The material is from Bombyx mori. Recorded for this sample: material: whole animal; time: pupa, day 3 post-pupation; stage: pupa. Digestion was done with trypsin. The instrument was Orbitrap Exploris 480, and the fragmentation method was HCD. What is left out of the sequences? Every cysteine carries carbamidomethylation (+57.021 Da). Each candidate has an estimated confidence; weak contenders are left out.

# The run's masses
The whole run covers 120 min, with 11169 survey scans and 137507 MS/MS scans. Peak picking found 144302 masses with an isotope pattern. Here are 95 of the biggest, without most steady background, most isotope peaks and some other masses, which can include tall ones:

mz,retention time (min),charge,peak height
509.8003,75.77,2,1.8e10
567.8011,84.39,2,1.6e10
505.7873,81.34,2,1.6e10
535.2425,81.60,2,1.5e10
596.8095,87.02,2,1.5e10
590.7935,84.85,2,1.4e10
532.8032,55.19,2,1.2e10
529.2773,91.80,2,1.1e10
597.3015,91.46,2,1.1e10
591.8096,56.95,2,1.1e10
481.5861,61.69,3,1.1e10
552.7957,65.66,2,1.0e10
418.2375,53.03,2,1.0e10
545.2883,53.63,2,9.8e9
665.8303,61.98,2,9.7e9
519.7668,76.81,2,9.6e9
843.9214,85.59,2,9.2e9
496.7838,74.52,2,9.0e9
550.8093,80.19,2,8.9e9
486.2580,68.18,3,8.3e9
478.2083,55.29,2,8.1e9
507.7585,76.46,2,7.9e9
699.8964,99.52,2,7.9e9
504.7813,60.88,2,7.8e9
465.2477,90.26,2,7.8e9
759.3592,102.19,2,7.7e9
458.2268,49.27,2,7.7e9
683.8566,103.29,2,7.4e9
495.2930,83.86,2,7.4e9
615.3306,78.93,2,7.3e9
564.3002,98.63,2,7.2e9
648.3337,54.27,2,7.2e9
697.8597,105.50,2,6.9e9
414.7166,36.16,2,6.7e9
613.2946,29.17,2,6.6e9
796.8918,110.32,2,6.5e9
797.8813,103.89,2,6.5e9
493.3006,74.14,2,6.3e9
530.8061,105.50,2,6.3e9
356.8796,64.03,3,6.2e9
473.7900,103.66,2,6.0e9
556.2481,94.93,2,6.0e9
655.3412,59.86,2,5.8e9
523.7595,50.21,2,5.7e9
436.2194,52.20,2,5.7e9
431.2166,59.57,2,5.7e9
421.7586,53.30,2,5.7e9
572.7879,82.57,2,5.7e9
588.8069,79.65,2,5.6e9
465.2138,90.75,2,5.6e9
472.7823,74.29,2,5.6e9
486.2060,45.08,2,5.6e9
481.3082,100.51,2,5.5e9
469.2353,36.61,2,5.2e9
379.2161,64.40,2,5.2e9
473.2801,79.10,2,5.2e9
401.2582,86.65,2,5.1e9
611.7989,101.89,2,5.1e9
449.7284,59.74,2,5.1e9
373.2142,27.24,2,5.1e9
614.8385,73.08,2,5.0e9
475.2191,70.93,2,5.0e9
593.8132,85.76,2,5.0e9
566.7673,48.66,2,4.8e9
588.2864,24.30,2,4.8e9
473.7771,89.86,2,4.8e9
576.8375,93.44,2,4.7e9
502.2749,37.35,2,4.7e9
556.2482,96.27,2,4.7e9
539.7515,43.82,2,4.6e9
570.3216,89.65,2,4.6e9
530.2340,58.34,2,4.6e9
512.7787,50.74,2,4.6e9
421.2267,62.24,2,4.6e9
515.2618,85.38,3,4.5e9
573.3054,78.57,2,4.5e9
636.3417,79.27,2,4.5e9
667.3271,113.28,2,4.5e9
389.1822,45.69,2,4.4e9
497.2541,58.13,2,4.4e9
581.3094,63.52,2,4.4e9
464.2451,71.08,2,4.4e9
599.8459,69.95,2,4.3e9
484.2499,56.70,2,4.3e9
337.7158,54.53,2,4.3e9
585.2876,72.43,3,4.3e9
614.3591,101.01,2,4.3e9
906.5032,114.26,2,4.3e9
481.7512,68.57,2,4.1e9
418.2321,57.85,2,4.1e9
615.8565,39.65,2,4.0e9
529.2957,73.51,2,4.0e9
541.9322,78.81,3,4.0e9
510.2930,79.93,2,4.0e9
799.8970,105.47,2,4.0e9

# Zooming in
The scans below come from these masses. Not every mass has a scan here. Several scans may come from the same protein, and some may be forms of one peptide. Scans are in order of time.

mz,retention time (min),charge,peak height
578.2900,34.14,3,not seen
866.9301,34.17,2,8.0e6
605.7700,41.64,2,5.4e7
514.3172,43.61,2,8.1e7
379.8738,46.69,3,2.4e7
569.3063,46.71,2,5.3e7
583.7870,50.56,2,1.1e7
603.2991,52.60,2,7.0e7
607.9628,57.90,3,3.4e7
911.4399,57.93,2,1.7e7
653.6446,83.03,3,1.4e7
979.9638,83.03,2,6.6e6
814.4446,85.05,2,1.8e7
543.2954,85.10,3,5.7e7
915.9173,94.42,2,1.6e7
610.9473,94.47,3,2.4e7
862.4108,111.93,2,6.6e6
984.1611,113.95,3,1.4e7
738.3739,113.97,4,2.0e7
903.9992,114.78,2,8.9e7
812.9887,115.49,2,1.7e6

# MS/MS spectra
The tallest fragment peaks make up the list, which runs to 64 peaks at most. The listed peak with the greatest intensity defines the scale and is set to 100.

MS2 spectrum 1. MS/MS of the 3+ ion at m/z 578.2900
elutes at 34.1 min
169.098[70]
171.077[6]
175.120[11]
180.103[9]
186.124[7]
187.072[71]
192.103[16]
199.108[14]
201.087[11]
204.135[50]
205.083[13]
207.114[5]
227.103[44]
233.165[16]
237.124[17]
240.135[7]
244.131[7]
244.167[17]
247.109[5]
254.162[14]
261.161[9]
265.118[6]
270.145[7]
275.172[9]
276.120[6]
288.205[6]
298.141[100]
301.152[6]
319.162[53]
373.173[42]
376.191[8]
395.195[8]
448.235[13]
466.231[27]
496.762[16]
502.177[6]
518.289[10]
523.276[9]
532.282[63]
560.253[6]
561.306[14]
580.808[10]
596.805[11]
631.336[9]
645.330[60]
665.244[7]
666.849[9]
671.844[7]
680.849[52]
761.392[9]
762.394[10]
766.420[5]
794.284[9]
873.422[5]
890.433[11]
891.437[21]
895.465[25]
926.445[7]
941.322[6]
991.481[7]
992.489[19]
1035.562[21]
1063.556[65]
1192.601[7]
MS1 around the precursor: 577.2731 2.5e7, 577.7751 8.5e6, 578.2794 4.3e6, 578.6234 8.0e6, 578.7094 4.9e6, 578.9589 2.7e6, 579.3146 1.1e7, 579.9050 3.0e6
Candidate: RPKPGTEEPAPEAPAEG
Probability correct: 99%
Source protein: Myosin light chain alkali (A0A8R2QXX4)
Peak labels:
169.098[70] = ?
171.077[6] = ?
175.120[11] = ?
180.103[9] = ?
186.124[7] = ?
187.072[71] = y2-H2O
192.103[16] = ?
199.108[14] = ?
201.087[11] = ?
204.135[50] = ?
205.083[13] = y2
207.114[5] = ?
227.103[44] = ?
233.165[16] = ?
237.124[17] = ?
240.135[7] = int. APA
244.131[7] = ?
244.167[17] = ?
247.109[5] = ?
254.162[14] = b2
261.161[9] = ?
265.118[6] = ?
270.145[7] = ?
275.172[9] = ?
276.120[6] = y3
288.205[6] = ?
298.141[100] = int. EPA
301.152[6] = ?
319.162[53] = ?
373.173[42] = y4
376.191[8] = ?
395.195[8] = int. EPAP
448.235[13] = b8 2+
466.231[27] = int. PAPEA
496.762[16] = b9 2+
502.177[6] = ?
518.289[10] = ?
523.276[9] = b10-H2O 2+
532.282[63] = b10 2+
560.253[6] = ?
561.306[14] = ?
580.808[10] = b11 2+
596.805[11] = ?
631.336[9] = ?
645.330[60] = b12 2+
665.244[7] = ?
666.849[9] = ?
671.844[7] = b13-H2O 2+
680.849[52] = b13 2+
761.392[9] = ?
762.394[10] = ?
766.420[5] = b7
794.284[9] = ?
873.422[5] = ?
890.433[11] = ?
891.437[21] = ?
895.465[25] = b8
926.445[7] = ?
941.322[6] = ?
991.481[7] = ?
992.489[19] = ?
1035.562[21] = a10
1063.556[65] = b10
1192.601[7] = ?

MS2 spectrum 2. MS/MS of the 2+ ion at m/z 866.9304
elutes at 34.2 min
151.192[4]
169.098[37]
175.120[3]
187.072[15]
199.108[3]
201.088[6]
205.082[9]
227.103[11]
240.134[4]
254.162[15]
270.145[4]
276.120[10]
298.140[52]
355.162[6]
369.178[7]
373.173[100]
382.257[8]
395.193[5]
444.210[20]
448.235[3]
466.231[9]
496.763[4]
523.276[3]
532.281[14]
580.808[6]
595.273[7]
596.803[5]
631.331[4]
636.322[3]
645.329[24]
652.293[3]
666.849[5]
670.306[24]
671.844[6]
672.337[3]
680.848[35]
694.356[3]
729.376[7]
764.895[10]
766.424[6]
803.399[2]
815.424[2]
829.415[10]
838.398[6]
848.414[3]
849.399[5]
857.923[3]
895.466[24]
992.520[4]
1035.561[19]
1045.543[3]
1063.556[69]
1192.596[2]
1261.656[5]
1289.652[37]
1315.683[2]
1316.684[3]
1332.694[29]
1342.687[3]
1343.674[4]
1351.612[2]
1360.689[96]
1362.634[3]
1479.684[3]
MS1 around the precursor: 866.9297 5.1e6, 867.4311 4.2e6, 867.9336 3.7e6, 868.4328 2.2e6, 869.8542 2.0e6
Same neutral mass as scan 1, in a different charge state and at about the same time. Recurring here: that scan's b10, b10 2+, b11 2+, b12 2+, b13 2+, y2, y3 and y4.
Candidate: RPKPGTEEPAPEAPAEG
Probability correct: 99%
Source protein: Myosin light chain alkali (A0A8R2QXX4)
Peak labels:
151.192[4] = ?
169.098[37] = int. PA
175.120[3] = ?
187.072[15] = y2-H2O
199.108[3] = int. EP-CO
201.088[6] = int. EA
205.082[9] = y2
227.103[11] = int. EP
240.134[4] = int. APA
254.162[15] = b2
270.145[4] = ?
276.120[10] = y3
298.140[52] = int. EPA
355.162[6] = y4-H2O
369.178[7] = int. APEA
373.173[100] = y4
382.257[8] = b3
395.193[5] = int. EPAP
444.210[20] = y5
448.235[3] = b8 2+
466.231[9] = int. PAPEA
496.763[4] = b9 2+
523.276[3] = b10-H2O 2+
532.281[14] = b10 2+
580.808[6] = b11 2+
595.273[7] = int. PEAPAE
596.803[5] = ?
631.331[4] = ?
636.322[3] = b12-H2O 2+
645.329[24] = b12 2+
652.293[3] = y7-H2O
666.849[5] = ?
670.306[24] = y7
671.844[6] = b13-H2O 2+
672.337[3] = b13-NH3 2+
680.848[35] = b13 2+
694.356[3] = ?
729.376[7] = b14 2+
764.895[10] = b15 2+
766.424[6] = b7
803.399[2] = ?
815.424[2] = ?
829.415[10] = b16 2+
838.398[6] = y9
848.414[3] = ?
849.399[5] = ?
857.923[3] = precursor-H2O 2+
895.466[24] = b8
992.520[4] = b9
1035.561[19] = a10
1045.543[3] = b10-H2O
1063.556[69] = b10
1192.596[2] = ?
1261.656[5] = a12
1289.652[37] = b12
1315.683[2] = ?
1316.684[3] = ?
1332.694[29] = a13
1342.687[3] = b13-H2O
1343.674[4] = b13-NH3
1351.612[2] = y14
1360.689[96] = b13
1362.634[3] = ?
1479.684[3] = ?

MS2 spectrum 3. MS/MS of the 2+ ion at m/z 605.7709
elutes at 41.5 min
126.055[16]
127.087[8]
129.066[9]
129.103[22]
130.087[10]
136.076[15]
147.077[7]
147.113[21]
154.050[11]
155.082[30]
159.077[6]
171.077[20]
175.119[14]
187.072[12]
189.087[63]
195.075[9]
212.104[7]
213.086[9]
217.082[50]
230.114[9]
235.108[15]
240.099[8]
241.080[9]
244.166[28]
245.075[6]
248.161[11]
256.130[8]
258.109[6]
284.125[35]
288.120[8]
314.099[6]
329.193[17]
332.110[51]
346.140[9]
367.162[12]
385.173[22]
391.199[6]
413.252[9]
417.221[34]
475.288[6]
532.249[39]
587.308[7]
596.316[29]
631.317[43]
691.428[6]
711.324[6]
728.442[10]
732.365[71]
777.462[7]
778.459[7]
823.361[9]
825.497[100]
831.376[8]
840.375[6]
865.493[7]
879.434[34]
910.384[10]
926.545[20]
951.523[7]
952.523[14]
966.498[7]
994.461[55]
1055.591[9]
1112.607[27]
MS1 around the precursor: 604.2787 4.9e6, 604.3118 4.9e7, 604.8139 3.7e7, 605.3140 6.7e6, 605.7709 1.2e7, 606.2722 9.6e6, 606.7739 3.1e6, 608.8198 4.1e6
Candidate: SEDFTVDQNR
Probability correct: 99%
Source protein: Annexin (Anxb13, Q8WPH0)
Peak labels:
126.055[16] = ?
127.087[8] = ?
129.066[9] = ?
129.103[22] = ?
130.087[10] = ?
136.076[15] = ?
147.077[7] = ?
147.113[21] = ?
154.050[11] = ?
155.082[30] = ?
159.077[6] = ?
171.077[20] = ?
175.119[14] = y1
187.072[12] = ?
189.087[63] = a2
195.075[9] = ?
212.104[7] = ?
213.086[9] = ?
217.082[50] = b2
230.114[9] = ?
235.108[15] = ?
240.099[8] = ?
241.080[9] = ?
244.166[28] = ?
245.075[6] = ?
248.161[11] = ?
256.130[8] = ?
258.109[6] = ?
284.125[35] = ?
288.120[8] = ?
314.099[6] = b3-H2O
329.193[17] = ?
332.110[51] = b3
346.140[9] = ?
367.162[12] = ?
385.173[22] = ?
391.199[6] = ?
413.252[9] = ?
417.221[34] = y3
475.288[6] = ?
532.249[39] = y4
587.308[7] = ?
596.316[29] = ?
631.317[43] = y5
691.428[6] = ?
711.324[6] = ?
728.442[10] = ?
732.365[71] = y6
777.462[7] = ?
778.459[7] = ?
823.361[9] = ?
825.497[100] = ?
831.376[8] = ?
840.375[6] = ?
865.493[7] = ?
879.434[34] = y7
910.384[10] = ?
926.545[20] = ?
951.523[7] = ?
952.523[14] = ?
966.498[7] = ?
994.461[55] = y8
1055.591[9] = ?
1112.607[27] = ?

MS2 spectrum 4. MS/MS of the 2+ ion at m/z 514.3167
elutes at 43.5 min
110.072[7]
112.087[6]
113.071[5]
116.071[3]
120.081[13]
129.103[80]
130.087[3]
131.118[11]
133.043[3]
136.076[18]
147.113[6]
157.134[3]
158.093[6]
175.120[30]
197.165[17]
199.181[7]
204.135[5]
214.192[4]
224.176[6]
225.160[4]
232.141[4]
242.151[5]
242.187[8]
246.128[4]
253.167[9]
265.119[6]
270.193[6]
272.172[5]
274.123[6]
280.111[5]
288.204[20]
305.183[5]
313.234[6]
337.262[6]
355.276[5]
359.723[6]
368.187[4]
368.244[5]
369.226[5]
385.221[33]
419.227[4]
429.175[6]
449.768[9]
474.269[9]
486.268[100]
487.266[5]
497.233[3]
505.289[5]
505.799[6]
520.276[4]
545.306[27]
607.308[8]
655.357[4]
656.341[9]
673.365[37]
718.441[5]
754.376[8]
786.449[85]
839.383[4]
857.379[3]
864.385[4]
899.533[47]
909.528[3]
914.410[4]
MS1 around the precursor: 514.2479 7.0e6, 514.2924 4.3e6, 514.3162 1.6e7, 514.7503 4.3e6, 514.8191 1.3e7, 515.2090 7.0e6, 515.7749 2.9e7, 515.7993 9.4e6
Candidate: KLLQAGELR
Probability correct: 99%
Source protein: Annexin (Anxb13, Q8WPH0)
Peak labels:
110.072[7] = ?
112.087[6] = imm(R-NH3)
113.071[5] = ?
116.071[3] = ?
120.081[13] = ?
129.103[80] = ?
130.087[3] = ?
131.118[11] = ?
133.043[3] = ?
136.076[18] = ?
147.113[6] = ?
157.134[3] = ?
158.093[6] = y1-NH3
175.120[30] = y1
197.165[17] = ?
199.181[7] = ?
204.135[5] = ?
214.192[4] = a2
224.176[6] = b2-H2O
225.160[4] = b2-NH3
232.141[4] = ?
242.151[5] = int. LQ
242.187[8] = b2
246.128[4] = ?
253.167[9] = ?
265.119[6] = ?
270.193[6] = y2-H2O
272.172[5] = ?
274.123[6] = ?
280.111[5] = ?
288.204[20] = y2
305.183[5] = ?
313.234[6] = ?
337.262[6] = b3-H2O
355.276[5] = b3
359.723[6] = ?
368.187[4] = ?
368.244[5] = ?
369.226[5] = ?
385.221[33] = ?
419.227[4] = ?
429.175[6] = ?
449.768[9] = ?
474.269[9] = y4
486.268[100] = ?
487.266[5] = ?
497.233[3] = ?
505.289[5] = ?
505.799[6] = ?
520.276[4] = ?
545.306[27] = y5
607.308[8] = ?
655.357[4] = y6-H2O
656.341[9] = y6-NH3
673.365[37] = y6
718.441[5] = ?
754.376[8] = ?
786.449[85] = y7
839.383[4] = ?
857.379[3] = ?
864.385[4] = ?
899.533[47] = y8
909.528[3] = ?
914.410[4] = ?

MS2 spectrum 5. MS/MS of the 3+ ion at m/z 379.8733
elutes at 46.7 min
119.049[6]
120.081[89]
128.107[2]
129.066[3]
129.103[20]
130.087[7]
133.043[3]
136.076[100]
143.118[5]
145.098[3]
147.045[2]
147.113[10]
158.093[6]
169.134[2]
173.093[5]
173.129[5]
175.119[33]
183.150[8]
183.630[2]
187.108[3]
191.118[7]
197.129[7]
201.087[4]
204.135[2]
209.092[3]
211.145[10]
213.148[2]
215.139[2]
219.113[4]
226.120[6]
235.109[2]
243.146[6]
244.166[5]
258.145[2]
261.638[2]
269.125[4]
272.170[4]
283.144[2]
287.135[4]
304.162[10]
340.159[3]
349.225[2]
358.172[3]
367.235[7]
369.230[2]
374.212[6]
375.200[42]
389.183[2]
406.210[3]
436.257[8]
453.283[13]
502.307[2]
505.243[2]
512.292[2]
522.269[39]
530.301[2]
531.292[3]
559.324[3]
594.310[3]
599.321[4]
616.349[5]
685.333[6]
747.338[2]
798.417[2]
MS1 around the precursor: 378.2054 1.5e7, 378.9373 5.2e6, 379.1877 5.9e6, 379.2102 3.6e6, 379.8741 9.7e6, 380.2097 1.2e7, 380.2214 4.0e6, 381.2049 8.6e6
Candidate: NKPLYFAER
Probability correct: 99%
Source protein: Annexin (Anxb13, Q8WPH0)
Peak labels:
119.049[6] = ?
120.081[89] = imm(F)
128.107[2] = ?
129.066[3] = ?
129.103[20] = ?
130.087[7] = ?
133.043[3] = ?
136.076[100] = imm(Y)
143.118[5] = ?
145.098[3] = ?
147.045[2] = ?
147.113[10] = ?
158.093[6] = y1-NH3
169.134[2] = ?
173.093[5] = int. AE-CO
173.129[5] = ?
175.119[33] = y1
183.150[8] = int. PL-CO
183.630[2] = ?
187.108[3] = ?
191.118[7] = int. FA-CO
197.129[7] = ?
201.087[4] = int. AE
204.135[2] = ?
209.092[3] = ?
211.145[10] = int. PL
213.148[2] = ?
215.139[2] = ?
219.113[4] = int. FA
226.120[6] = b2-NH3
235.109[2] = ?
243.146[6] = b2
244.166[5] = ?
258.145[2] = ?
261.638[2] = y4 2+
269.125[4] = ?
272.170[4] = ?
283.144[2] = ?
287.135[4] = y2-NH3
304.162[10] = y2
340.159[3] = ?
349.225[2] = ?
358.172[3] = y3-NH3
367.235[7] = ?
369.230[2] = ?
374.212[6] = ?
375.200[42] = y3
389.183[2] = ?
406.210[3] = ?
436.257[8] = b4-NH3
453.283[13] = b4
502.307[2] = int. KPLY
505.243[2] = y4-NH3
512.292[2] = ?
522.269[39] = y4
530.301[2] = ?
531.292[3] = ?
559.324[3] = ?
594.310[3] = ?
599.321[4] = b5-NH3
616.349[5] = b5
685.333[6] = y5
747.338[2] = ?
798.417[2] = y6

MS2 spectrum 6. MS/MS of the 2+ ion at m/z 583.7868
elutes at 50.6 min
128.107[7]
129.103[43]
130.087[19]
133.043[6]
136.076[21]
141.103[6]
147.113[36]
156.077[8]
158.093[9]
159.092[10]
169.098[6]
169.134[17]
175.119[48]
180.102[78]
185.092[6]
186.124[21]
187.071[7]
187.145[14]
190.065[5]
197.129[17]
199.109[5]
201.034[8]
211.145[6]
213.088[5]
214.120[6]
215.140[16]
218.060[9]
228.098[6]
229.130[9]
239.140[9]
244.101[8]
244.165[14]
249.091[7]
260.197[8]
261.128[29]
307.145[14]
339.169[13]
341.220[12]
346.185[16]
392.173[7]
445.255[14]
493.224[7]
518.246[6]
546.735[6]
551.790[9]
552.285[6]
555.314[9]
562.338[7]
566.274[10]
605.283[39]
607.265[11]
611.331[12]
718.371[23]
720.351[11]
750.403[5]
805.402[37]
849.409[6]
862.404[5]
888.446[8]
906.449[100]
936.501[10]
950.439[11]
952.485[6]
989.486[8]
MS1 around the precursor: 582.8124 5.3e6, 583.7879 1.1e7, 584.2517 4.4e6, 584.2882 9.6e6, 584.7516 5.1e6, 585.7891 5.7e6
Candidate: LM(+15.99)TSLCVGNR
Probability correct: 99%
Source protein: Annexin (Anxb13, Q8WPH0)
Peak labels:
128.107[7] = ?
129.103[43] = ?
130.087[19] = ?
133.043[6] = imm(C(cam))
136.076[21] = ?
141.103[6] = ?
147.113[36] = ?
156.077[8] = ?
158.093[9] = y1-NH3
159.092[10] = ?
169.098[6] = ?
169.134[17] = ?
175.119[48] = y1
180.102[78] = ?
185.092[6] = ?
186.124[21] = ?
187.071[7] = ?
187.145[14] = ?
190.065[5] = ?
197.129[17] = b2-CH4SO
199.109[5] = ?
201.034[8] = ?
211.145[6] = ?
213.088[5] = ?
214.120[6] = ?
215.140[16] = ?
218.060[9] = ?
228.098[6] = ?
229.130[9] = ?
239.140[9] = ?
244.101[8] = ?
244.165[14] = ?
249.091[7] = ?
260.197[8] = ?
261.128[29] = b2
307.145[14] = ?
339.169[13] = ?
341.220[12] = ?
346.185[16] = y3
392.173[7] = ?
445.255[14] = y4
493.224[7] = ?
518.246[6] = y9-H2O 2+
546.735[6] = ?
551.790[9] = precursor-CH4SO 2+
552.285[6] = ?
555.314[9] = ?
562.338[7] = ?
566.274[10] = ?
605.283[39] = y5
607.265[11] = ?
611.331[12] = ?
718.371[23] = y6
720.351[11] = ?
750.403[5] = ?
805.402[37] = y7
849.409[6] = ?
862.404[5] = ?
888.446[8] = y8-H2O
906.449[100] = y8
936.501[10] = ?
950.439[11] = ?
952.485[6] = ?
989.486[8] = y9-CH4SO

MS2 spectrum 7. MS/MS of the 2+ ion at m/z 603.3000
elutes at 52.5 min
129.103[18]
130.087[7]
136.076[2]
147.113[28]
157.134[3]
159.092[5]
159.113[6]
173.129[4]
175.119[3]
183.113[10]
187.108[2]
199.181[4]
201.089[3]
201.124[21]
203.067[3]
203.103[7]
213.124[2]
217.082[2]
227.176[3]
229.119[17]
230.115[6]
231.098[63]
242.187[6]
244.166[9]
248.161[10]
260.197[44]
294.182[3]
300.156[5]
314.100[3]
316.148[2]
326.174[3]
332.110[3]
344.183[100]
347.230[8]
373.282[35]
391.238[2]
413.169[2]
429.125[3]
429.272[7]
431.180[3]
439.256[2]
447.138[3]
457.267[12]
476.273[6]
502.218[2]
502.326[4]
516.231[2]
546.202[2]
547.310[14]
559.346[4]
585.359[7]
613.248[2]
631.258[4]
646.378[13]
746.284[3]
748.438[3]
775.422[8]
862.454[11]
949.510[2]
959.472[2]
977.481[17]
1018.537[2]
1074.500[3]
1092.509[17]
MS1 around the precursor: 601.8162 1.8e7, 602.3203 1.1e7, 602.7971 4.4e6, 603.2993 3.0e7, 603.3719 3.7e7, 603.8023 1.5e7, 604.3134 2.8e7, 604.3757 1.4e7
Candidate: LDDSEVAEVTK
Probability correct: 99%
Source protein: Myosin light chain alkali (A0A8R2QXX4)
Peak labels:
129.103[18] = y1-H2O
130.087[7] = y1-NH3
136.076[2] = ?
147.113[28] = y1
157.134[3] = ?
159.092[5] = ?
159.113[6] = ?
173.129[4] = ?
175.119[3] = ?
183.113[10] = ?
187.108[2] = ?
199.181[4] = ?
201.089[3] = ?
201.124[21] = a2
203.067[3] = ?
203.103[7] = ?
213.124[2] = ?
217.082[2] = ?
227.176[3] = ?
229.119[17] = b2
230.115[6] = ?
231.098[63] = ?
242.187[6] = ?
244.166[9] = ?
248.161[10] = y2
260.197[44] = ?
294.182[3] = ?
300.156[5] = int. EVA
314.100[3] = int. DSE-H2O
316.148[2] = a3
326.174[3] = ?
332.110[3] = int. DSE
344.183[100] = ?
347.230[8] = y3
373.282[35] = ?
391.238[2] = ?
413.169[2] = b4-H2O
429.125[3] = ?
429.272[7] = ?
431.180[3] = b4
439.256[2] = ?
447.138[3] = int. DDSE
457.267[12] = ?
476.273[6] = y4
502.218[2] = ?
502.326[4] = ?
516.231[2] = ?
546.202[2] = ?
547.310[14] = y5
559.346[4] = ?
585.359[7] = ?
613.248[2] = ?
631.258[4] = ?
646.378[13] = y6
746.284[3] = ?
748.438[3] = ?
775.422[8] = y7
862.454[11] = y8
949.510[2] = ?
959.472[2] = y9-H2O
977.481[17] = y9
1018.537[2] = ?
1074.500[3] = y10-H2O
1092.509[17] = y10

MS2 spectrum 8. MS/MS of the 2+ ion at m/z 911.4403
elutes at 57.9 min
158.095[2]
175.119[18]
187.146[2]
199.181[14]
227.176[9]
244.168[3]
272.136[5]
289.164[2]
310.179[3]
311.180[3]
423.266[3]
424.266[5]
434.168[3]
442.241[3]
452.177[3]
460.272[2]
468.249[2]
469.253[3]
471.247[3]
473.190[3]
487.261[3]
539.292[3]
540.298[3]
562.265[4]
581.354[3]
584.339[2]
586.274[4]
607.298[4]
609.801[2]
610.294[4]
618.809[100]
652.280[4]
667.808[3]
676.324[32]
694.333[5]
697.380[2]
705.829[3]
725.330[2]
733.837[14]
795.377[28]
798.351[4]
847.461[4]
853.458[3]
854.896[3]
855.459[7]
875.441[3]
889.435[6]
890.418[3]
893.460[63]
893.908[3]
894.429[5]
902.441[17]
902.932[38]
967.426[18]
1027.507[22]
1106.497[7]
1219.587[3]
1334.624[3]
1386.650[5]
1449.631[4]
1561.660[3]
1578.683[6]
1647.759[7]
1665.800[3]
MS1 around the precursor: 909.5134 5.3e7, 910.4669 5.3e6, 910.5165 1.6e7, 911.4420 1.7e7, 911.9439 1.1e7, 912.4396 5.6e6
Candidate: ILEDDIRGDTSGNFNR
Probability correct: 99%
Source protein: Annexin (Anxb13, Q8WPH0)
Peak labels:
158.095[2] = y1-NH3
175.119[18] = y1
187.146[2] = ?
199.181[14] = a2
227.176[9] = b2
244.168[3] = ?
272.136[5] = y2-NH3
289.164[2] = y2
310.179[3] = ?
311.180[3] = ?
423.266[3] = ?
424.266[5] = ?
434.168[3] = ?
442.241[3] = int. DIRG
452.177[3] = ?
460.272[2] = ?
468.249[2] = ?
469.253[3] = ?
471.247[3] = b4
473.190[3] = int. LEDD
487.261[3] = ?
539.292[3] = ?
540.298[3] = ?
562.265[4] = y10 2+
581.354[3] = ?
584.339[2] = ?
586.274[4] = b5
607.298[4] = y5
609.801[2] = y11-H2O 2+
610.294[4] = y11-NH3 2+
618.809[100] = y11 2+
652.280[4] = ?
667.808[3] = y12-NH3 2+
676.324[32] = y12 2+
694.333[5] = y6
697.380[2] = ?
705.829[3] = ?
725.330[2] = y13-NH3 2+
733.837[14] = y13 2+
795.377[28] = y7
798.351[4] = y14 2+
847.461[4] = ?
853.458[3] = ?
854.896[3] = y15 2+
855.459[7] = b7
875.441[3] = ?
889.435[6] = ?
890.418[3] = ?
893.460[63] = ?
893.908[3] = ?
894.429[5] = ?
902.441[17] = precursor-H2O 2+
902.932[38] = precursor-NH3 2+
967.426[18] = y9
1027.507[22] = b9
1106.497[7] = y10-NH3
1219.587[3] = y11-NH3
1334.624[3] = y12-NH3
1386.650[5] = b13
1449.631[4] = y13-NH3
1561.660[3] = ?
1578.683[6] = y14-NH3
1647.759[7] = b15
1665.800[3] = ?

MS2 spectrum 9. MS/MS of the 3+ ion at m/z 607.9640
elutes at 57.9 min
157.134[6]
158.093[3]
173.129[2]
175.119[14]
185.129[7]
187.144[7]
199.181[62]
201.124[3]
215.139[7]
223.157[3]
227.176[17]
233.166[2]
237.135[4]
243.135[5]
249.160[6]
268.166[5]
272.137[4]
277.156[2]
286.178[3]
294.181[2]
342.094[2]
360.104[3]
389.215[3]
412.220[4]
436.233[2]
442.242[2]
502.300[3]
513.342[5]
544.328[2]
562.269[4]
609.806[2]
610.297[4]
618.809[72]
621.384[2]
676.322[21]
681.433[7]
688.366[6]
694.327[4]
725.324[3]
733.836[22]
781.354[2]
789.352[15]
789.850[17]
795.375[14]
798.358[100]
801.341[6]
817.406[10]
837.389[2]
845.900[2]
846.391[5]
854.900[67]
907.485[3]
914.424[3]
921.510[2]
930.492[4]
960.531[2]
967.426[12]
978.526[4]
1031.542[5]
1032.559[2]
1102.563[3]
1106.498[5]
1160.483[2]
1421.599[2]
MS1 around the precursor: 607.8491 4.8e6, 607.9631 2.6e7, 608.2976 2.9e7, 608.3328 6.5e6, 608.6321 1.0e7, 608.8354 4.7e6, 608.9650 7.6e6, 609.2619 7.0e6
Same neutral mass as scan 8, in a different charge state and at about the same time. Recurring here: scan 8's y7, y9, y10 2+, y11 2+, y12 2+, y13 2+, y14 2+ and y15 2+.
Candidate: ILEDDIRGDTSGNFNR
Probability correct: 99%
Source protein: Annexin (Anxb13, Q8WPH0)
Peak labels:
157.134[6] = ?
158.093[3] = y1-NH3
173.129[2] = ?
175.119[14] = y1
185.129[7] = ?
187.144[7] = ?
199.181[62] = a2
201.124[3] = ?
215.139[7] = int. LE-CO
223.157[3] = ?
227.176[17] = b2
233.166[2] = ?
237.135[4] = ?
243.135[5] = int. LE
249.160[6] = ?
268.166[5] = ?
272.137[4] = y2-NH3
277.156[2] = ?
286.178[3] = ?
294.181[2] = ?
342.094[2] = int. EDD-H2O
360.104[3] = int. EDD
389.215[3] = ?
412.220[4] = ?
436.233[2] = y3
442.242[2] = int. DIRG
502.300[3] = ?
513.342[5] = ?
544.328[2] = ?
562.269[4] = y10 2+
609.806[2] = y11-H2O 2+
610.297[4] = y11-NH3 2+
618.809[72] = y11 2+
621.384[2] = ?
676.322[21] = y12 2+
681.433[7] = ?
688.366[6] = ?
694.327[4] = y6
725.324[3] = y13-NH3 2+
733.836[22] = y13 2+
781.354[2] = ?
789.352[15] = y14-H2O 2+
789.850[17] = y14-NH3 2+
795.375[14] = y7
798.358[100] = y14 2+
801.341[6] = ?
817.406[10] = ?
837.389[2] = ?
845.900[2] = y15-H2O 2+
846.391[5] = y15-NH3 2+
854.900[67] = y15 2+
907.485[3] = ?
914.424[3] = ?
921.510[2] = ?
930.492[4] = ?
960.531[2] = ?
967.426[12] = y9
978.526[4] = ?
1031.542[5] = ?
1032.559[2] = ?
1102.563[3] = ?
1106.498[5] = y10-NH3
1160.483[2] = ?
1421.599[2] = ?

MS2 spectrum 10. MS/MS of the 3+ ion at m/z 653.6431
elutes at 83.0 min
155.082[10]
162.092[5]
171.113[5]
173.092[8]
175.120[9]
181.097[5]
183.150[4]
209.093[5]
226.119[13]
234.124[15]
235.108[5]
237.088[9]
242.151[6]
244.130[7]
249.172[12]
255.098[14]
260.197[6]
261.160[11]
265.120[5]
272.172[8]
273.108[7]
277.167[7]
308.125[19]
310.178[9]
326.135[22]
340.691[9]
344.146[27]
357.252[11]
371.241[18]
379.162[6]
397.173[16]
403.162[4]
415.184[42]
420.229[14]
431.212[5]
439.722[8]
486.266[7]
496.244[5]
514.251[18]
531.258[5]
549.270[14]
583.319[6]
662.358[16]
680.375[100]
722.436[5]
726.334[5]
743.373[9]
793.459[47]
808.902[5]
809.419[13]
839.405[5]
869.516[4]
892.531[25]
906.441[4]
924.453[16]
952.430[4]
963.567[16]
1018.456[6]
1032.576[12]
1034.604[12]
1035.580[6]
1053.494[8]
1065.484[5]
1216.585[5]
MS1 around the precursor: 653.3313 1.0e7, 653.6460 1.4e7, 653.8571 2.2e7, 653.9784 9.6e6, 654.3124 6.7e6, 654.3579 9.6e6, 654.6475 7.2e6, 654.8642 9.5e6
Candidate: KDKDQGAYEDFLECLK
Probability correct: 99%
Source protein: Myosin light chain alkali (A0A8R2QXX4)
Peak labels:
155.082[10] = ?
162.092[5] = ?
171.113[5] = ?
173.092[8] = ?
175.120[9] = ?
181.097[5] = ?
183.150[4] = ?
209.093[5] = ?
226.119[13] = b2-H2O
234.124[15] = ?
235.108[5] = ?
237.088[9] = ?
242.151[6] = ?
244.130[7] = b2
249.172[12] = ?
255.098[14] = ?
260.197[6] = y2
261.160[11] = ?
265.120[5] = ?
272.172[8] = ?
273.108[7] = ?
277.167[7] = ?
308.125[19] = ?
310.178[9] = ?
326.135[22] = ?
340.691[9] = ?
344.146[27] = ?
357.252[11] = ?
371.241[18] = ?
379.162[6] = ?
397.173[16] = ?
403.162[4] = ?
415.184[42] = ?
420.229[14] = y3
431.212[5] = ?
439.722[8] = ?
486.266[7] = ?
496.244[5] = ?
514.251[18] = ?
531.258[5] = y4-H2O
549.270[14] = y4
583.319[6] = ?
662.358[16] = y5
680.375[100] = ?
722.436[5] = ?
726.334[5] = ?
743.373[9] = b7
793.459[47] = ?
808.902[5] = ?
809.419[13] = y6
839.405[5] = ?
869.516[4] = ?
892.531[25] = ?
906.441[4] = b8
924.453[16] = y7
952.430[4] = ?
963.567[16] = ?
1018.456[6] = b9-NH3
1032.576[12] = ?
1034.604[12] = ?
1035.580[6] = ?
1053.494[8] = y8
1065.484[5] = ?
1216.585[5] = ?

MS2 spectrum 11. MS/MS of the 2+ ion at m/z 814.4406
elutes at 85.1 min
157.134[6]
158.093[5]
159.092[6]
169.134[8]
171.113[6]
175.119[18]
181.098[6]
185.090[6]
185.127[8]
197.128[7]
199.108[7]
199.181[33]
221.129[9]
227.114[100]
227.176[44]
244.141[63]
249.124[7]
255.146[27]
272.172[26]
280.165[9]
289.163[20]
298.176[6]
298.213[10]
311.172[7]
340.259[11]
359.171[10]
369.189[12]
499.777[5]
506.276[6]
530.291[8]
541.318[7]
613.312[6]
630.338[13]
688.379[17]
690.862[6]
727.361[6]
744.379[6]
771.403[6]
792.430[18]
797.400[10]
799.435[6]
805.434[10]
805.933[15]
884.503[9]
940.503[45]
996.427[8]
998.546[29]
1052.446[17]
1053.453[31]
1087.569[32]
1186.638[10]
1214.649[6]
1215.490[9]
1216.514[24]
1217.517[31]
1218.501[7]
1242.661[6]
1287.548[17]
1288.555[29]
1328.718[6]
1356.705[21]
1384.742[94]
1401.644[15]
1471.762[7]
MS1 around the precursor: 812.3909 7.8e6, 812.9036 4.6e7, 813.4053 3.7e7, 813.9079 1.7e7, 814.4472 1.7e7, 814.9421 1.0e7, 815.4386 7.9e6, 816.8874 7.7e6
Candidate: SRPTVFPVNPFNPR
Probability correct: 99%
Source protein: Annexin (Anxb13, Q8WPH0)
Peak labels:
157.134[6] = ?
158.093[5] = y1-NH3
159.092[6] = ?
169.134[8] = int. PV-CO
171.113[6] = int. PT-CO
175.119[18] = y1
181.098[6] = int. PT-H2O
185.090[6] = ?
185.127[8] = ?
197.128[7] = int. PV
199.108[7] = int. PT
199.181[33] = ?
221.129[9] = ?
227.114[100] = b2-NH3
227.176[44] = ?
244.141[63] = b2
249.124[7] = ?
255.146[27] = y2-NH3
272.172[26] = y2
280.165[9] = int. PTV-H2O
289.163[20] = ?
298.176[6] = int. PTV
298.213[10] = ?
311.172[7] = int. PVN
340.259[11] = ?
359.171[10] = int. NPF
369.189[12] = y3-NH3
499.777[5] = b9 2+
506.276[6] = ?
530.291[8] = ?
541.318[7] = b5
613.312[6] = y5-NH3
630.338[13] = y5
688.379[17] = b6
690.862[6] = ?
727.361[6] = y6-NH3
744.379[6] = y6
771.403[6] = ?
792.430[18] = ?
797.400[10] = ?
799.435[6] = ?
805.434[10] = precursor-H2O 2+
805.933[15] = precursor-NH3 2+
884.503[9] = b8
940.503[45] = y8
996.427[8] = ?
998.546[29] = b9
1052.446[17] = ?
1053.453[31] = ?
1087.569[32] = y9
1186.638[10] = y10
1214.649[6] = ?
1215.490[9] = ?
1216.514[24] = ?
1217.517[31] = ?
1218.501[7] = ?
1242.661[6] = b11
1287.548[17] = ?
1288.555[29] = ?
1328.718[6] = a12
1356.705[21] = b12
1384.742[94] = y12
1401.644[15] = ?
1471.762[7] = ?

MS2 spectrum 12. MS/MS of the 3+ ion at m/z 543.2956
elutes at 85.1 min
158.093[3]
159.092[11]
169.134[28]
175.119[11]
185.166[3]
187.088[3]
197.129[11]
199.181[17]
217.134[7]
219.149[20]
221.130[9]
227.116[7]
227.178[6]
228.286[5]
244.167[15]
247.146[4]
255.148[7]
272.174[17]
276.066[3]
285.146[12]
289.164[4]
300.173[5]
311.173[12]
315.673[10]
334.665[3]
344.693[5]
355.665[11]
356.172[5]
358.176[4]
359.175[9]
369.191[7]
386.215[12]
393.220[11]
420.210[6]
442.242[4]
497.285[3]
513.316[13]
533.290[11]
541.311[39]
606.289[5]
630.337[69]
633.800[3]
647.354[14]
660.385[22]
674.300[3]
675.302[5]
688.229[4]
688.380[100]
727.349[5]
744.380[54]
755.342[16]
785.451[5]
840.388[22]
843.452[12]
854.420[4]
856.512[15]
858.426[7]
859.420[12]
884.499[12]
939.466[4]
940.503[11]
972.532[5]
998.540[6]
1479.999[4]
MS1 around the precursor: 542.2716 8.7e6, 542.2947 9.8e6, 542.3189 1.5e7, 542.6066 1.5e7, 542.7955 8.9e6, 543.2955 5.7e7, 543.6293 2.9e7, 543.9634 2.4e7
The same neutral mass as scan 11, at another charge and at about the same time. Recurring here: scan 11's b6, b8, b9, y1, y2, y5, y6 and y8.
Candidate: SRPTVFPVNPFNPR
Probability correct: 99%
Source protein: Annexin (Anxb13, Q8WPH0)
Peak labels:
158.093[3] = y1-NH3
159.092[11] = ?
169.134[28] = int. PV-CO
175.119[11] = y1
185.166[3] = ?
187.088[3] = ?
197.129[11] = int. PV
199.181[17] = ?
217.134[7] = ?
219.149[20] = int. VF-CO
221.130[9] = ?
227.116[7] = b2-NH3
227.178[6] = ?
228.286[5] = ?
244.167[15] = ?
247.146[4] = int. VF
255.148[7] = y2-NH3
272.174[17] = y2
276.066[3] = ?
285.146[12] = ?
289.164[4] = ?
300.173[5] = ?
311.173[12] = int. PVN
315.673[10] = y5 2+
334.665[3] = ?
344.693[5] = b6 2+
355.665[11] = ?
356.172[5] = ?
358.176[4] = ?
359.175[9] = ?
369.191[7] = y3-NH3
386.215[12] = y3
393.220[11] = b7 2+
420.210[6] = ?
442.242[4] = b4
497.285[3] = ?
513.316[13] = a5
533.290[11] = y4
541.311[39] = b5
606.289[5] = ?
630.337[69] = y5
633.800[3] = ?
647.354[14] = ?
660.385[22] = a6
674.300[3] = ?
675.302[5] = ?
688.229[4] = ?
688.380[100] = b6
727.349[5] = y6-NH3
744.380[54] = y6
755.342[16] = ?
785.451[5] = ?
840.388[22] = ?
843.452[12] = y7
854.420[4] = ?
856.512[15] = a8
858.426[7] = ?
859.420[12] = ?
884.499[12] = b8
939.466[4] = ?
940.503[11] = y8
972.532[5] = ?
998.540[6] = b9
1479.999[4] = ?

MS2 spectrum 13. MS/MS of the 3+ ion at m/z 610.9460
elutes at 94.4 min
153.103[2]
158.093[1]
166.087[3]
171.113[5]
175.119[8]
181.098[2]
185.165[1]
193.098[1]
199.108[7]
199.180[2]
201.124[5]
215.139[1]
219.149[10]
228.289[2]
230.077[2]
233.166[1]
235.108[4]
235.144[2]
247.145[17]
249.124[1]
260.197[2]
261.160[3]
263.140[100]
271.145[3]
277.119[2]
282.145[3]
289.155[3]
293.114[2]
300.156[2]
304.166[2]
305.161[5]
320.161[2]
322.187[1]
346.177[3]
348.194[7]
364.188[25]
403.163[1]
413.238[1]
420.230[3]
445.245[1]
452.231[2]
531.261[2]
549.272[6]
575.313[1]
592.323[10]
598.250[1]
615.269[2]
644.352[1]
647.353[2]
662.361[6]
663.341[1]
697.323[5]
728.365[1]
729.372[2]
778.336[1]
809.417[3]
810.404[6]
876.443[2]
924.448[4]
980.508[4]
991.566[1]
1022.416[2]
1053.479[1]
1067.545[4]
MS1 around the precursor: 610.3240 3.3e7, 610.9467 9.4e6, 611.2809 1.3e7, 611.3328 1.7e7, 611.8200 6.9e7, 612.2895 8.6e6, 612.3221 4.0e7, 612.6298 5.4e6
Against scan 10, this peptide measures about 128.09 Da lighter. The peaks in common include scan 10's y2, y3, y4, y5, y6, y7 and y8. Shifted by that mass: scan 10's b7 to 615.269 (b6 here), b8 to 778.336 (b7 here).
Candidate: DKDQGAYEDFLECLK
Probability correct: 90%
Source protein: Myosin light chain alkali (A0A8R2QXX4)
Peak labels:
153.103[2] = ?
158.093[1] = ?
166.087[3] = ?
171.113[5] = ?
175.119[8] = ?
181.098[2] = ?
185.165[1] = ?
193.098[1] = ?
199.108[7] = ?
199.180[2] = ?
201.124[5] = ?
215.139[1] = ?
219.149[10] = ?
228.289[2] = ?
230.077[2] = ?
233.166[1] = ?
235.108[4] = b4-H2O 2+
235.144[2] = ?
247.145[17] = ?
249.124[1] = ?
260.197[2] = y2
261.160[3] = ?
263.140[100] = ?
271.145[3] = ?
277.119[2] = ?
282.145[3] = ?
289.155[3] = ?
293.114[2] = ?
300.156[2] = ?
304.166[2] = ?
305.161[5] = ?
320.161[2] = ?
322.187[1] = ?
346.177[3] = ?
348.194[7] = ?
364.188[25] = ?
403.163[1] = ?
413.238[1] = ?
420.230[3] = y3
445.245[1] = ?
452.231[2] = ?
531.261[2] = y4-H2O
549.272[6] = y4
575.313[1] = ?
592.323[10] = ?
598.250[1] = b6-NH3
615.269[2] = b6
644.352[1] = y5-H2O
647.353[2] = ?
662.361[6] = y5
663.341[1] = ?
697.323[5] = ?
728.365[1] = ?
729.372[2] = ?
778.336[1] = b7
809.417[3] = y6
810.404[6] = ?
876.443[2] = ?
924.448[4] = y7
980.508[4] = ?
991.566[1] = ?
1022.416[2] = b9
1053.479[1] = y8
1067.545[4] = ?

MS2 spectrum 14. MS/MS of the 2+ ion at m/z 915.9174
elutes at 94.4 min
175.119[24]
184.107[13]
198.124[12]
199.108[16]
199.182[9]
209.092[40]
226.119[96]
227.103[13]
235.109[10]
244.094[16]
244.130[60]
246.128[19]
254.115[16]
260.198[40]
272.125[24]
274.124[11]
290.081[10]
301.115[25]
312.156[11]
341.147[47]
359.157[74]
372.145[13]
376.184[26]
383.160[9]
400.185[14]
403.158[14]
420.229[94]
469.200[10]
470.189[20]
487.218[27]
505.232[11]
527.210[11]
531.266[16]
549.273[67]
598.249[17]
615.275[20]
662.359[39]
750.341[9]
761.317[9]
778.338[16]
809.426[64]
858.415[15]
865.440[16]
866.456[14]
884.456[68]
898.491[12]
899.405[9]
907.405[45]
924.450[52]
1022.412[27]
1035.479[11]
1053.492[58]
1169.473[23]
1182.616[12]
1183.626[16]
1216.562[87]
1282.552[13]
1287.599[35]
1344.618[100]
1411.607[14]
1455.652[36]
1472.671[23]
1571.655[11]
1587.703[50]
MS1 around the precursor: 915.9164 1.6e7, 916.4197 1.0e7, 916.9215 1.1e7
Same neutral mass as scan 13, at another charge and at about the same time. Shared peaks include scan 13's b9, y2, y3, y4, y5, y6, y7 and y8.
Candidate: DKDQGAYEDFLECLK
Probability correct: 99%
Source protein: Myosin light chain alkali (A0A8R2QXX4)
Peak labels:
175.119[24] = ?
184.107[13] = ?
198.124[12] = ?
199.108[16] = ?
199.182[9] = ?
209.092[40] = ?
226.119[96] = b2-H2O
227.103[13] = b2-NH3
235.109[10] = int. AY
244.094[16] = int. DQ
244.130[60] = b2
246.128[19] = int. CL-CO
254.115[16] = ?
260.198[40] = y2
272.125[24] = ?
274.124[11] = int. CL
290.081[10] = int. EC
301.115[25] = int. DQG
312.156[11] = ?
341.147[47] = b3-H2O
359.157[74] = b3
372.145[13] = ?
376.184[26] = ?
383.160[9] = ?
400.185[14] = ?
403.158[14] = ?
420.229[94] = y3
469.200[10] = b4-H2O
470.189[20] = b4-NH3
487.218[27] = b4
505.232[11] = int. EDFL
527.210[11] = b5-NH3
531.266[16] = y4-H2O
549.273[67] = y4
598.249[17] = b6-NH3
615.275[20] = b6
662.359[39] = y5
750.341[9] = a7
761.317[9] = b7-NH3
778.338[16] = b7
809.426[64] = y6
858.415[15] = ?
865.440[16] = ?
866.456[14] = ?
884.456[68] = ?
898.491[12] = ?
899.405[9] = ?
907.405[45] = precursor-NH3 2+
924.450[52] = y7
1022.412[27] = b9
1035.479[11] = y8-H2O
1053.492[58] = y8
1169.473[23] = b10
1182.616[12] = ?
1183.626[16] = ?
1216.562[87] = y9
1282.552[13] = b11
1287.599[35] = y10
1344.618[100] = y11
1411.607[14] = b12
1455.652[36] = y12-NH3
1472.671[23] = y12
1571.655[11] = ?
1587.703[50] = y13

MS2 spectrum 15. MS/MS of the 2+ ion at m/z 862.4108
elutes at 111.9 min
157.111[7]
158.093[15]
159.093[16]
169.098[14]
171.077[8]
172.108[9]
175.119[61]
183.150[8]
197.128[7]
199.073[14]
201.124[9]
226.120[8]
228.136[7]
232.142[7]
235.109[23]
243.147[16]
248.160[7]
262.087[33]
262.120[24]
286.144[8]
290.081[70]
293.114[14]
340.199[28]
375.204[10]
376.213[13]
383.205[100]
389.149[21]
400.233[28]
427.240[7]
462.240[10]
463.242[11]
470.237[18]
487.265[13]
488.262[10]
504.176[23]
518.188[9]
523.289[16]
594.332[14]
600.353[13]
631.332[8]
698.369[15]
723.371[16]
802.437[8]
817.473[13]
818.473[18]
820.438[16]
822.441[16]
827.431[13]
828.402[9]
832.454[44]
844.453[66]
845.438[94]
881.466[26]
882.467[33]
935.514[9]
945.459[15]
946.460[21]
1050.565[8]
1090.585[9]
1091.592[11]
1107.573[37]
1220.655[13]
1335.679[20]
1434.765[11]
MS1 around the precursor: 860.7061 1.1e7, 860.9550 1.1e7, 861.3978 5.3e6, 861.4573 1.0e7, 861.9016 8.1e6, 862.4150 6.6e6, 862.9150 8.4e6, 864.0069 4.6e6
Candidate: CEVDLGDIVEAFQTK
Probability correct: 90%
Source protein: Annexin (Anxb13, Q8WPH0)
Peak labels:
157.111[7] = ?
158.093[15] = ?
159.093[16] = ?
169.098[14] = ?
171.077[8] = ?
172.108[9] = ?
175.119[61] = ?
183.150[8] = ?
197.128[7] = ?
199.073[14] = ?
201.124[9] = ?
226.120[8] = ?
228.136[7] = ?
232.142[7] = ?
235.109[23] = ?
243.147[16] = ?
248.160[7] = y2
262.087[33] = a2
262.120[24] = ?
286.144[8] = ?
290.081[70] = b2
293.114[14] = ?
340.199[28] = ?
375.204[10] = ?
376.213[13] = y3
383.205[100] = ?
389.149[21] = b3
400.233[28] = ?
427.240[7] = ?
462.240[10] = ?
463.242[11] = ?
470.237[18] = ?
487.265[13] = ?
488.262[10] = ?
504.176[23] = b4
518.188[9] = ?
523.289[16] = y4
594.332[14] = y5
600.353[13] = ?
631.332[8] = ?
698.369[15] = ?
723.371[16] = y6
802.437[8] = ?
817.473[13] = ?
818.473[18] = ?
820.438[16] = ?
822.441[16] = y7
827.431[13] = ?
828.402[9] = ?
832.454[44] = ?
844.453[66] = ?
845.438[94] = ?
881.466[26] = ?
882.467[33] = ?
935.514[9] = y8
945.459[15] = ?
946.460[21] = ?
1050.565[8] = y9
1090.585[9] = ?
1091.592[11] = ?
1107.573[37] = y10
1220.655[13] = y11
1335.679[20] = y12
1434.765[11] = y13

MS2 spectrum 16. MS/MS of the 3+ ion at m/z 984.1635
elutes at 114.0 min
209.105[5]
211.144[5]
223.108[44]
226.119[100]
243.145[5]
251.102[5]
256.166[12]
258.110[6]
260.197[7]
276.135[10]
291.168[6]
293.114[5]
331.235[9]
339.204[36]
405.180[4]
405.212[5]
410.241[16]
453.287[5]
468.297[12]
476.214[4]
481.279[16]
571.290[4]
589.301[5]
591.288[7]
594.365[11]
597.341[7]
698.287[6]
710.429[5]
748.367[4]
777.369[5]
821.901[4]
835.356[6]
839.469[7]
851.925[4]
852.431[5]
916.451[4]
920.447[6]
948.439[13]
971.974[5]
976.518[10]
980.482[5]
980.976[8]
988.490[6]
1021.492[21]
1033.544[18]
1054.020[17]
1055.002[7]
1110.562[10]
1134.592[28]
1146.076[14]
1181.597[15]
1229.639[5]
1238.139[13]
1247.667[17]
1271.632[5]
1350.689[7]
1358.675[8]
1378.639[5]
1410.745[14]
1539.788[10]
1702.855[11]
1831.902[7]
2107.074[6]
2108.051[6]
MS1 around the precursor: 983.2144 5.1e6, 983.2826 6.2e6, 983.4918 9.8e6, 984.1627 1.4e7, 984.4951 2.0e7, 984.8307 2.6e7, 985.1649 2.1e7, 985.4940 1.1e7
Candidate: SYPQLAAIFQEYEYLTGHEIEHAIK
Probability correct: 99%
Source protein: Annexin (Anxb13, Q8WPH0)
Peak labels:
209.105[5] = int. HA
211.144[5] = ?
223.108[44] = a2
226.119[100] = int. PQ
243.145[5] = ?
251.102[5] = b2
256.166[12] = int. LAA
258.110[6] = int. QE
260.197[7] = y2
276.135[10] = int. FQ
291.168[6] = ?
293.114[5] = int. EY
331.235[9] = y3
339.204[36] = int. PQL
405.180[4] = int. FQE
405.212[5] = ?
410.241[16] = int. PQLA
453.287[5] = ?
468.297[12] = y4
476.214[4] = b4
481.279[16] = int. PQLAA
571.290[4] = b5-H2O
589.301[5] = b5
591.288[7] = ?
594.365[11] = int. PQLAAI
597.341[7] = y5
698.287[6] = ?
710.429[5] = y6
748.367[4] = ?
777.369[5] = ?
821.901[4] = ?
835.356[6] = ?
839.469[7] = y7
851.925[4] = y14 2+
852.431[5] = y14 2+ isotope
916.451[4] = y15 2+
920.447[6] = ?
948.439[13] = ?
971.974[5] = y16-NH3 2+
976.518[10] = y8
980.482[5] = y16 2+
980.976[8] = y16 2+ isotope
988.490[6] = ?
1021.492[21] = ?
1033.544[18] = y9
1054.020[17] = y17 2+
1055.002[7] = ?
1110.562[10] = y18 2+
1134.592[28] = y10
1146.076[14] = y19 2+
1181.597[15] = y20 2+
1229.639[5] = y21-NH3 2+
1238.139[13] = y21 2+
1247.667[17] = y11
1271.632[5] = ?
1350.689[7] = y23 2+
1358.675[8] = ?
1378.639[5] = ?
1410.745[14] = y12
1539.788[10] = y13
1702.855[11] = y14
1831.902[7] = y15
2107.074[6] = ?
2108.051[6] = ?

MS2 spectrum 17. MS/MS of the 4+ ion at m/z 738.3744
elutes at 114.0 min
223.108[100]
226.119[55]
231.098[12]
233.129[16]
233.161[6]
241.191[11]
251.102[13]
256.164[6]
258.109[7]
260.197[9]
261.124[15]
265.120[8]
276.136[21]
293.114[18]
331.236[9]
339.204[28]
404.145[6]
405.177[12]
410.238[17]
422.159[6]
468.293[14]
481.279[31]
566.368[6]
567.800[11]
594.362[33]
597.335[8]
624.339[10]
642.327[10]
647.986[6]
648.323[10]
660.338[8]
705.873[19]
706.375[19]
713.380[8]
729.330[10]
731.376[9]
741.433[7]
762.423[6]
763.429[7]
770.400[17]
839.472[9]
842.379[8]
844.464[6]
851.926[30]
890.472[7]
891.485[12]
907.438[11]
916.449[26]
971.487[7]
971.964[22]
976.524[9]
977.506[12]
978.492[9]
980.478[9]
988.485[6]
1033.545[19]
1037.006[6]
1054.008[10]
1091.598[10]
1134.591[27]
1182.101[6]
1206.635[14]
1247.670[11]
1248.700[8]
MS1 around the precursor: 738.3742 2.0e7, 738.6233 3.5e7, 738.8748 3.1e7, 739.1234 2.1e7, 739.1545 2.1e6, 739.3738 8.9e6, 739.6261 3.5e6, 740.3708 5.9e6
Same neutral mass as scan 16, in a different charge state and at about the same time. The peaks in common include that scan's y8, y9, y10, y11, y14 2+, y15 2+, y16 2+ and y17 2+.
Candidate: SYPQLAAIFQEYEYLTGHEIEHAIK
Probability correct: 99%
Source protein: Annexin (Anxb13, Q8WPH0)
Peak labels:
223.108[100] = a2
226.119[55] = int. PQ
231.098[12] = ?
233.129[16] = int. YP-CO
233.161[6] = ?
241.191[11] = ?
251.102[13] = b2
256.164[6] = int. LAA
258.109[7] = int. QE
260.197[9] = y2
261.124[15] = int. YP
265.120[8] = int. EY-CO
276.136[21] = int. FQ
293.114[18] = int. EY
331.236[9] = y3
339.204[28] = int. PQL
404.145[6] = int. EYE-H2O
405.177[12] = int. FQE
410.238[17] = int. PQLA
422.159[6] = int. EYE
468.293[14] = y4
481.279[31] = int. PQLAA
566.368[6] = ?
567.800[11] = y10 2+
594.362[33] = int. PQLAAI
597.335[8] = y5
624.339[10] = y11 2+
642.327[10] = b6-H2O
647.986[6] = ?
648.323[10] = ?
660.338[8] = b6
705.873[19] = y12 2+
706.375[19] = y12 2+ isotope
713.380[8] = ?
729.330[10] = ?
731.376[9] = b7
741.433[7] = ?
762.423[6] = ?
763.429[7] = ?
770.400[17] = y13 2+
839.472[9] = y7
842.379[8] = ?
844.464[6] = b8
851.926[30] = y14 2+
890.472[7] = ?
891.485[12] = ?
907.438[11] = y15-H2O 2+
916.449[26] = y15 2+
971.487[7] = ?
971.964[22] = y16-NH3 2+
976.524[9] = y8
977.506[12] = ?
978.492[9] = ?
980.478[9] = y16 2+
988.485[6] = ?
1033.545[19] = y9
1037.006[6] = ?
1054.008[10] = y17 2+
1091.598[10] = ?
1134.591[27] = y10
1182.101[6] = ?
1206.635[14] = ?
1247.670[11] = y11
1248.700[8] = ?

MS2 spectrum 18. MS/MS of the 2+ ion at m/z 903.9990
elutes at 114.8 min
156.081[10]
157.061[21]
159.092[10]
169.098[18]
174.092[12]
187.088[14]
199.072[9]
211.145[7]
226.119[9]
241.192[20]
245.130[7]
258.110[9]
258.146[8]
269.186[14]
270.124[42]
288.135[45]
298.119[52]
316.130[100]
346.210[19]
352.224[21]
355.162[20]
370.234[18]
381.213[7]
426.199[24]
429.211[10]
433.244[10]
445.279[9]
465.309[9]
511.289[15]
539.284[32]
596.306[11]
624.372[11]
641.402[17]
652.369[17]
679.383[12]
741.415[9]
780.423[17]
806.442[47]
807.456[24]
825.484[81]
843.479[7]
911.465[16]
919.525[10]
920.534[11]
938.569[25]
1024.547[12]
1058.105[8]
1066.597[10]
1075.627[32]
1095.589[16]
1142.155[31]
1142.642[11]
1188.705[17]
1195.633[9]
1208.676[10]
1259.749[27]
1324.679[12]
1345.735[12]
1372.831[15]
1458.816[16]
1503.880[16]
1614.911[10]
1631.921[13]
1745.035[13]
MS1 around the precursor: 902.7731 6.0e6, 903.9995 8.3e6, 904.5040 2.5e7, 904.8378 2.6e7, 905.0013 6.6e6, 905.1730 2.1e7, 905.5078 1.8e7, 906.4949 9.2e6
Candidate: (+42.01)-LLTLEEFLPIYSQAK
Probability correct: 85%
Source protein: Myosin light chain alkali (A0A8R2QXX4)
Peak labels:
156.081[10] = ?
157.061[21] = ?
159.092[10] = ?
169.098[18] = ?
174.092[12] = ?
187.088[14] = ?
199.072[9] = ?
211.145[7] = ?
226.119[9] = ?
241.192[20] = a2
245.130[7] = ?
258.110[9] = ?
258.146[8] = ?
269.186[14] = b2
270.124[42] = ?
288.135[45] = ?
298.119[52] = ?
316.130[100] = ?
346.210[19] = y3
352.224[21] = b3-H2O
355.162[20] = ?
370.234[18] = b3
381.213[7] = ?
426.199[24] = ?
429.211[10] = ?
433.244[10] = y4
445.279[9] = ?
465.309[9] = b4-H2O
511.289[15] = ?
539.284[32] = ?
596.306[11] = y5
624.372[11] = ?
641.402[17] = ?
652.369[17] = ?
679.383[12] = ?
741.415[9] = ?
780.423[17] = ?
806.442[47] = y7
807.456[24] = ?
825.484[81] = ?
843.479[7] = ?
911.465[16] = ?
919.525[10] = y8
920.534[11] = y8 isotope
938.569[25] = ?
1024.547[12] = ?
1058.105[8] = ?
1066.597[10] = y9
1075.627[32] = ?
1095.589[16] = ?
1142.155[31] = ?
1142.642[11] = ?
1188.705[17] = ?
1195.633[9] = y10
1208.676[10] = ?
1259.749[27] = ?
1324.679[12] = y11
1345.735[12] = ?
1372.831[15] = ?
1458.816[16] = ?
1503.880[16] = ?
1614.911[10] = ?
1631.921[13] = ?
1745.035[13] = ?

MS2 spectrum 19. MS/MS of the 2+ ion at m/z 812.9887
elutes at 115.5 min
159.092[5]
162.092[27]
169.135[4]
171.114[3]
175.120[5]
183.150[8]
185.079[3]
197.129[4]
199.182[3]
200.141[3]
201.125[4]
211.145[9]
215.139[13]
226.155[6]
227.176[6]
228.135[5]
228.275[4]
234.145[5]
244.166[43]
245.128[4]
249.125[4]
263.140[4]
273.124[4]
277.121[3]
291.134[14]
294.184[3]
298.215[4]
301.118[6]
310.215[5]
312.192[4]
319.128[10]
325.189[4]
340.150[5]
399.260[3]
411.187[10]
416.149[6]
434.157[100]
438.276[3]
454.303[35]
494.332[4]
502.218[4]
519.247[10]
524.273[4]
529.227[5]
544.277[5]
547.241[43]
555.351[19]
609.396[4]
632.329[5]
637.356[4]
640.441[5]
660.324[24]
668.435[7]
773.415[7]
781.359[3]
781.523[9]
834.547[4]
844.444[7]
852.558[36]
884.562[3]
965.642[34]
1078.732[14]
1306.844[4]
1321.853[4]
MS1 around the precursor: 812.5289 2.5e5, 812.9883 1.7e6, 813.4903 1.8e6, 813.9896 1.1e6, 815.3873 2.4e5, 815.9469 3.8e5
Candidate: (+42.01)-FEDLLIALLTPLPK
Probability correct: 85%
Source protein: Annexin (Anxb13, Q8WPH0)
Peak labels:
159.092[5] = ?
162.092[27] = a1
169.135[4] = ?
171.114[3] = ?
175.120[5] = ?
183.150[8] = int. PL-CO
185.079[3] = ?
197.129[4] = int. LT-H2O
199.182[3] = int. LL-CO
200.141[3] = ?
201.125[4] = ?
211.145[9] = int. PL
215.139[13] = int. LT
226.155[6] = y2-H2O
227.176[6] = int. LL
228.135[5] = ?
228.275[4] = ?
234.145[5] = ?
244.166[43] = y2
245.128[4] = ?
249.125[4] = ?
263.140[4] = ?
273.124[4] = ?
277.121[3] = ?
291.134[14] = a2
294.184[3] = int. LTP-H2O
298.215[4] = int. LIA
301.118[6] = b2-H2O
310.215[5] = ?
312.192[4] = int. LTP
319.128[10] = b2
325.189[4] = ?
340.150[5] = ?
399.260[3] = int. ALLT
411.187[10] = ?
416.149[6] = b3-H2O
434.157[100] = b3
438.276[3] = ?
454.303[35] = y4
494.332[4] = ?
502.218[4] = ?
519.247[10] = a4
524.273[4] = ?
529.227[5] = b4-H2O
544.277[5] = ?
547.241[43] = b4
555.351[19] = y5
609.396[4] = ?
632.329[5] = a5
637.356[4] = ?
640.441[5] = ?
660.324[24] = b5
668.435[7] = y6
773.415[7] = b6
781.359[3] = ?
781.523[9] = y7
834.547[4] = y8-H2O
844.444[7] = b7
852.558[36] = y8
884.562[3] = ?
965.642[34] = y9
1078.732[14] = y10
1306.844[4] = y12
1321.853[4] = ?

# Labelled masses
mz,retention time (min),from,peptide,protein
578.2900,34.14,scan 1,RPKPGTEEPAPEAPAEG,Myosin light chain alkali (A0A8R2QXX4)
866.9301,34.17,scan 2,RPKPGTEEPAPEAPAEG,Myosin light chain alkali (A0A8R2QXX4)
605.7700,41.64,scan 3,SEDFTVDQNR,Anxb13
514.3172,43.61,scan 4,KLLQAGELR,Anxb13
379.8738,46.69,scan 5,NKPLYFAER,Anxb13
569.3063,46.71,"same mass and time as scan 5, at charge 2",NKPLYFAER,Anxb13
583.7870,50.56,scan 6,LM(+15.99)TSLCVGNR,Anxb13
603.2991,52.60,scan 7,LDDSEVAEVTK,Myosin light chain alkali (A0A8R2QXX4)
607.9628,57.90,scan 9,ILEDDIRGDTSGNFNR,Anxb13
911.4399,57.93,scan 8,ILEDDIRGDTSGNFNR,Anxb13
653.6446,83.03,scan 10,KDKDQGAYEDFLECLK,Myosin light chain alkali (A0A8R2QXX4)
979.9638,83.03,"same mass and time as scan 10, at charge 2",KDKDQGAYEDFLECLK,Myosin light chain alkali (A0A8R2QXX4)
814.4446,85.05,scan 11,SRPTVFPVNPFNPR,Anxb13
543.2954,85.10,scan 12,SRPTVFPVNPFNPR,Anxb13
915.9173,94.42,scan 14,DKDQGAYEDFLECLK,Myosin light chain alkali (A0A8R2QXX4)
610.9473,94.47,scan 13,DKDQGAYEDFLECLK,Myosin light chain alkali (A0A8R2QXX4)
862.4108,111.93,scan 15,CEVDLGDIVEAFQTK,Anxb13
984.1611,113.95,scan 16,SYPQLAAIFQEYEYLTGHEIEHAIK,Anxb13
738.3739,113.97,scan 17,SYPQLAAIFQEYEYLTGHEIEHAIK,Anxb13
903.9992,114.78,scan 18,(+42.01)-LLTLEEFLPIYSQAK,Myosin light chain alkali (A0A8R2QXX4)
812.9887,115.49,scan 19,(+42.01)-FEDLLIALLTPLPK,Anxb13

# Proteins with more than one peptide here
- Scans 1, 2, 7, 10, 13, 14 and 18: 5 peptides of Myosin light chain alkali (A0A8R2QXX4). These scans cover residues 61-91, 117-127 and 156-172 of its 172 residues.
- Scans 3, 4, 5, 6, 8, 9, 11, 12, 15, 16, 17 and 19: 9 peptides of Annexin (Anxb13, Q8WPH0). These scans cover residues 172-185, 244-257, 303-338, 345-353, 369-393, 413-421 and 444-458 of its 486 residues.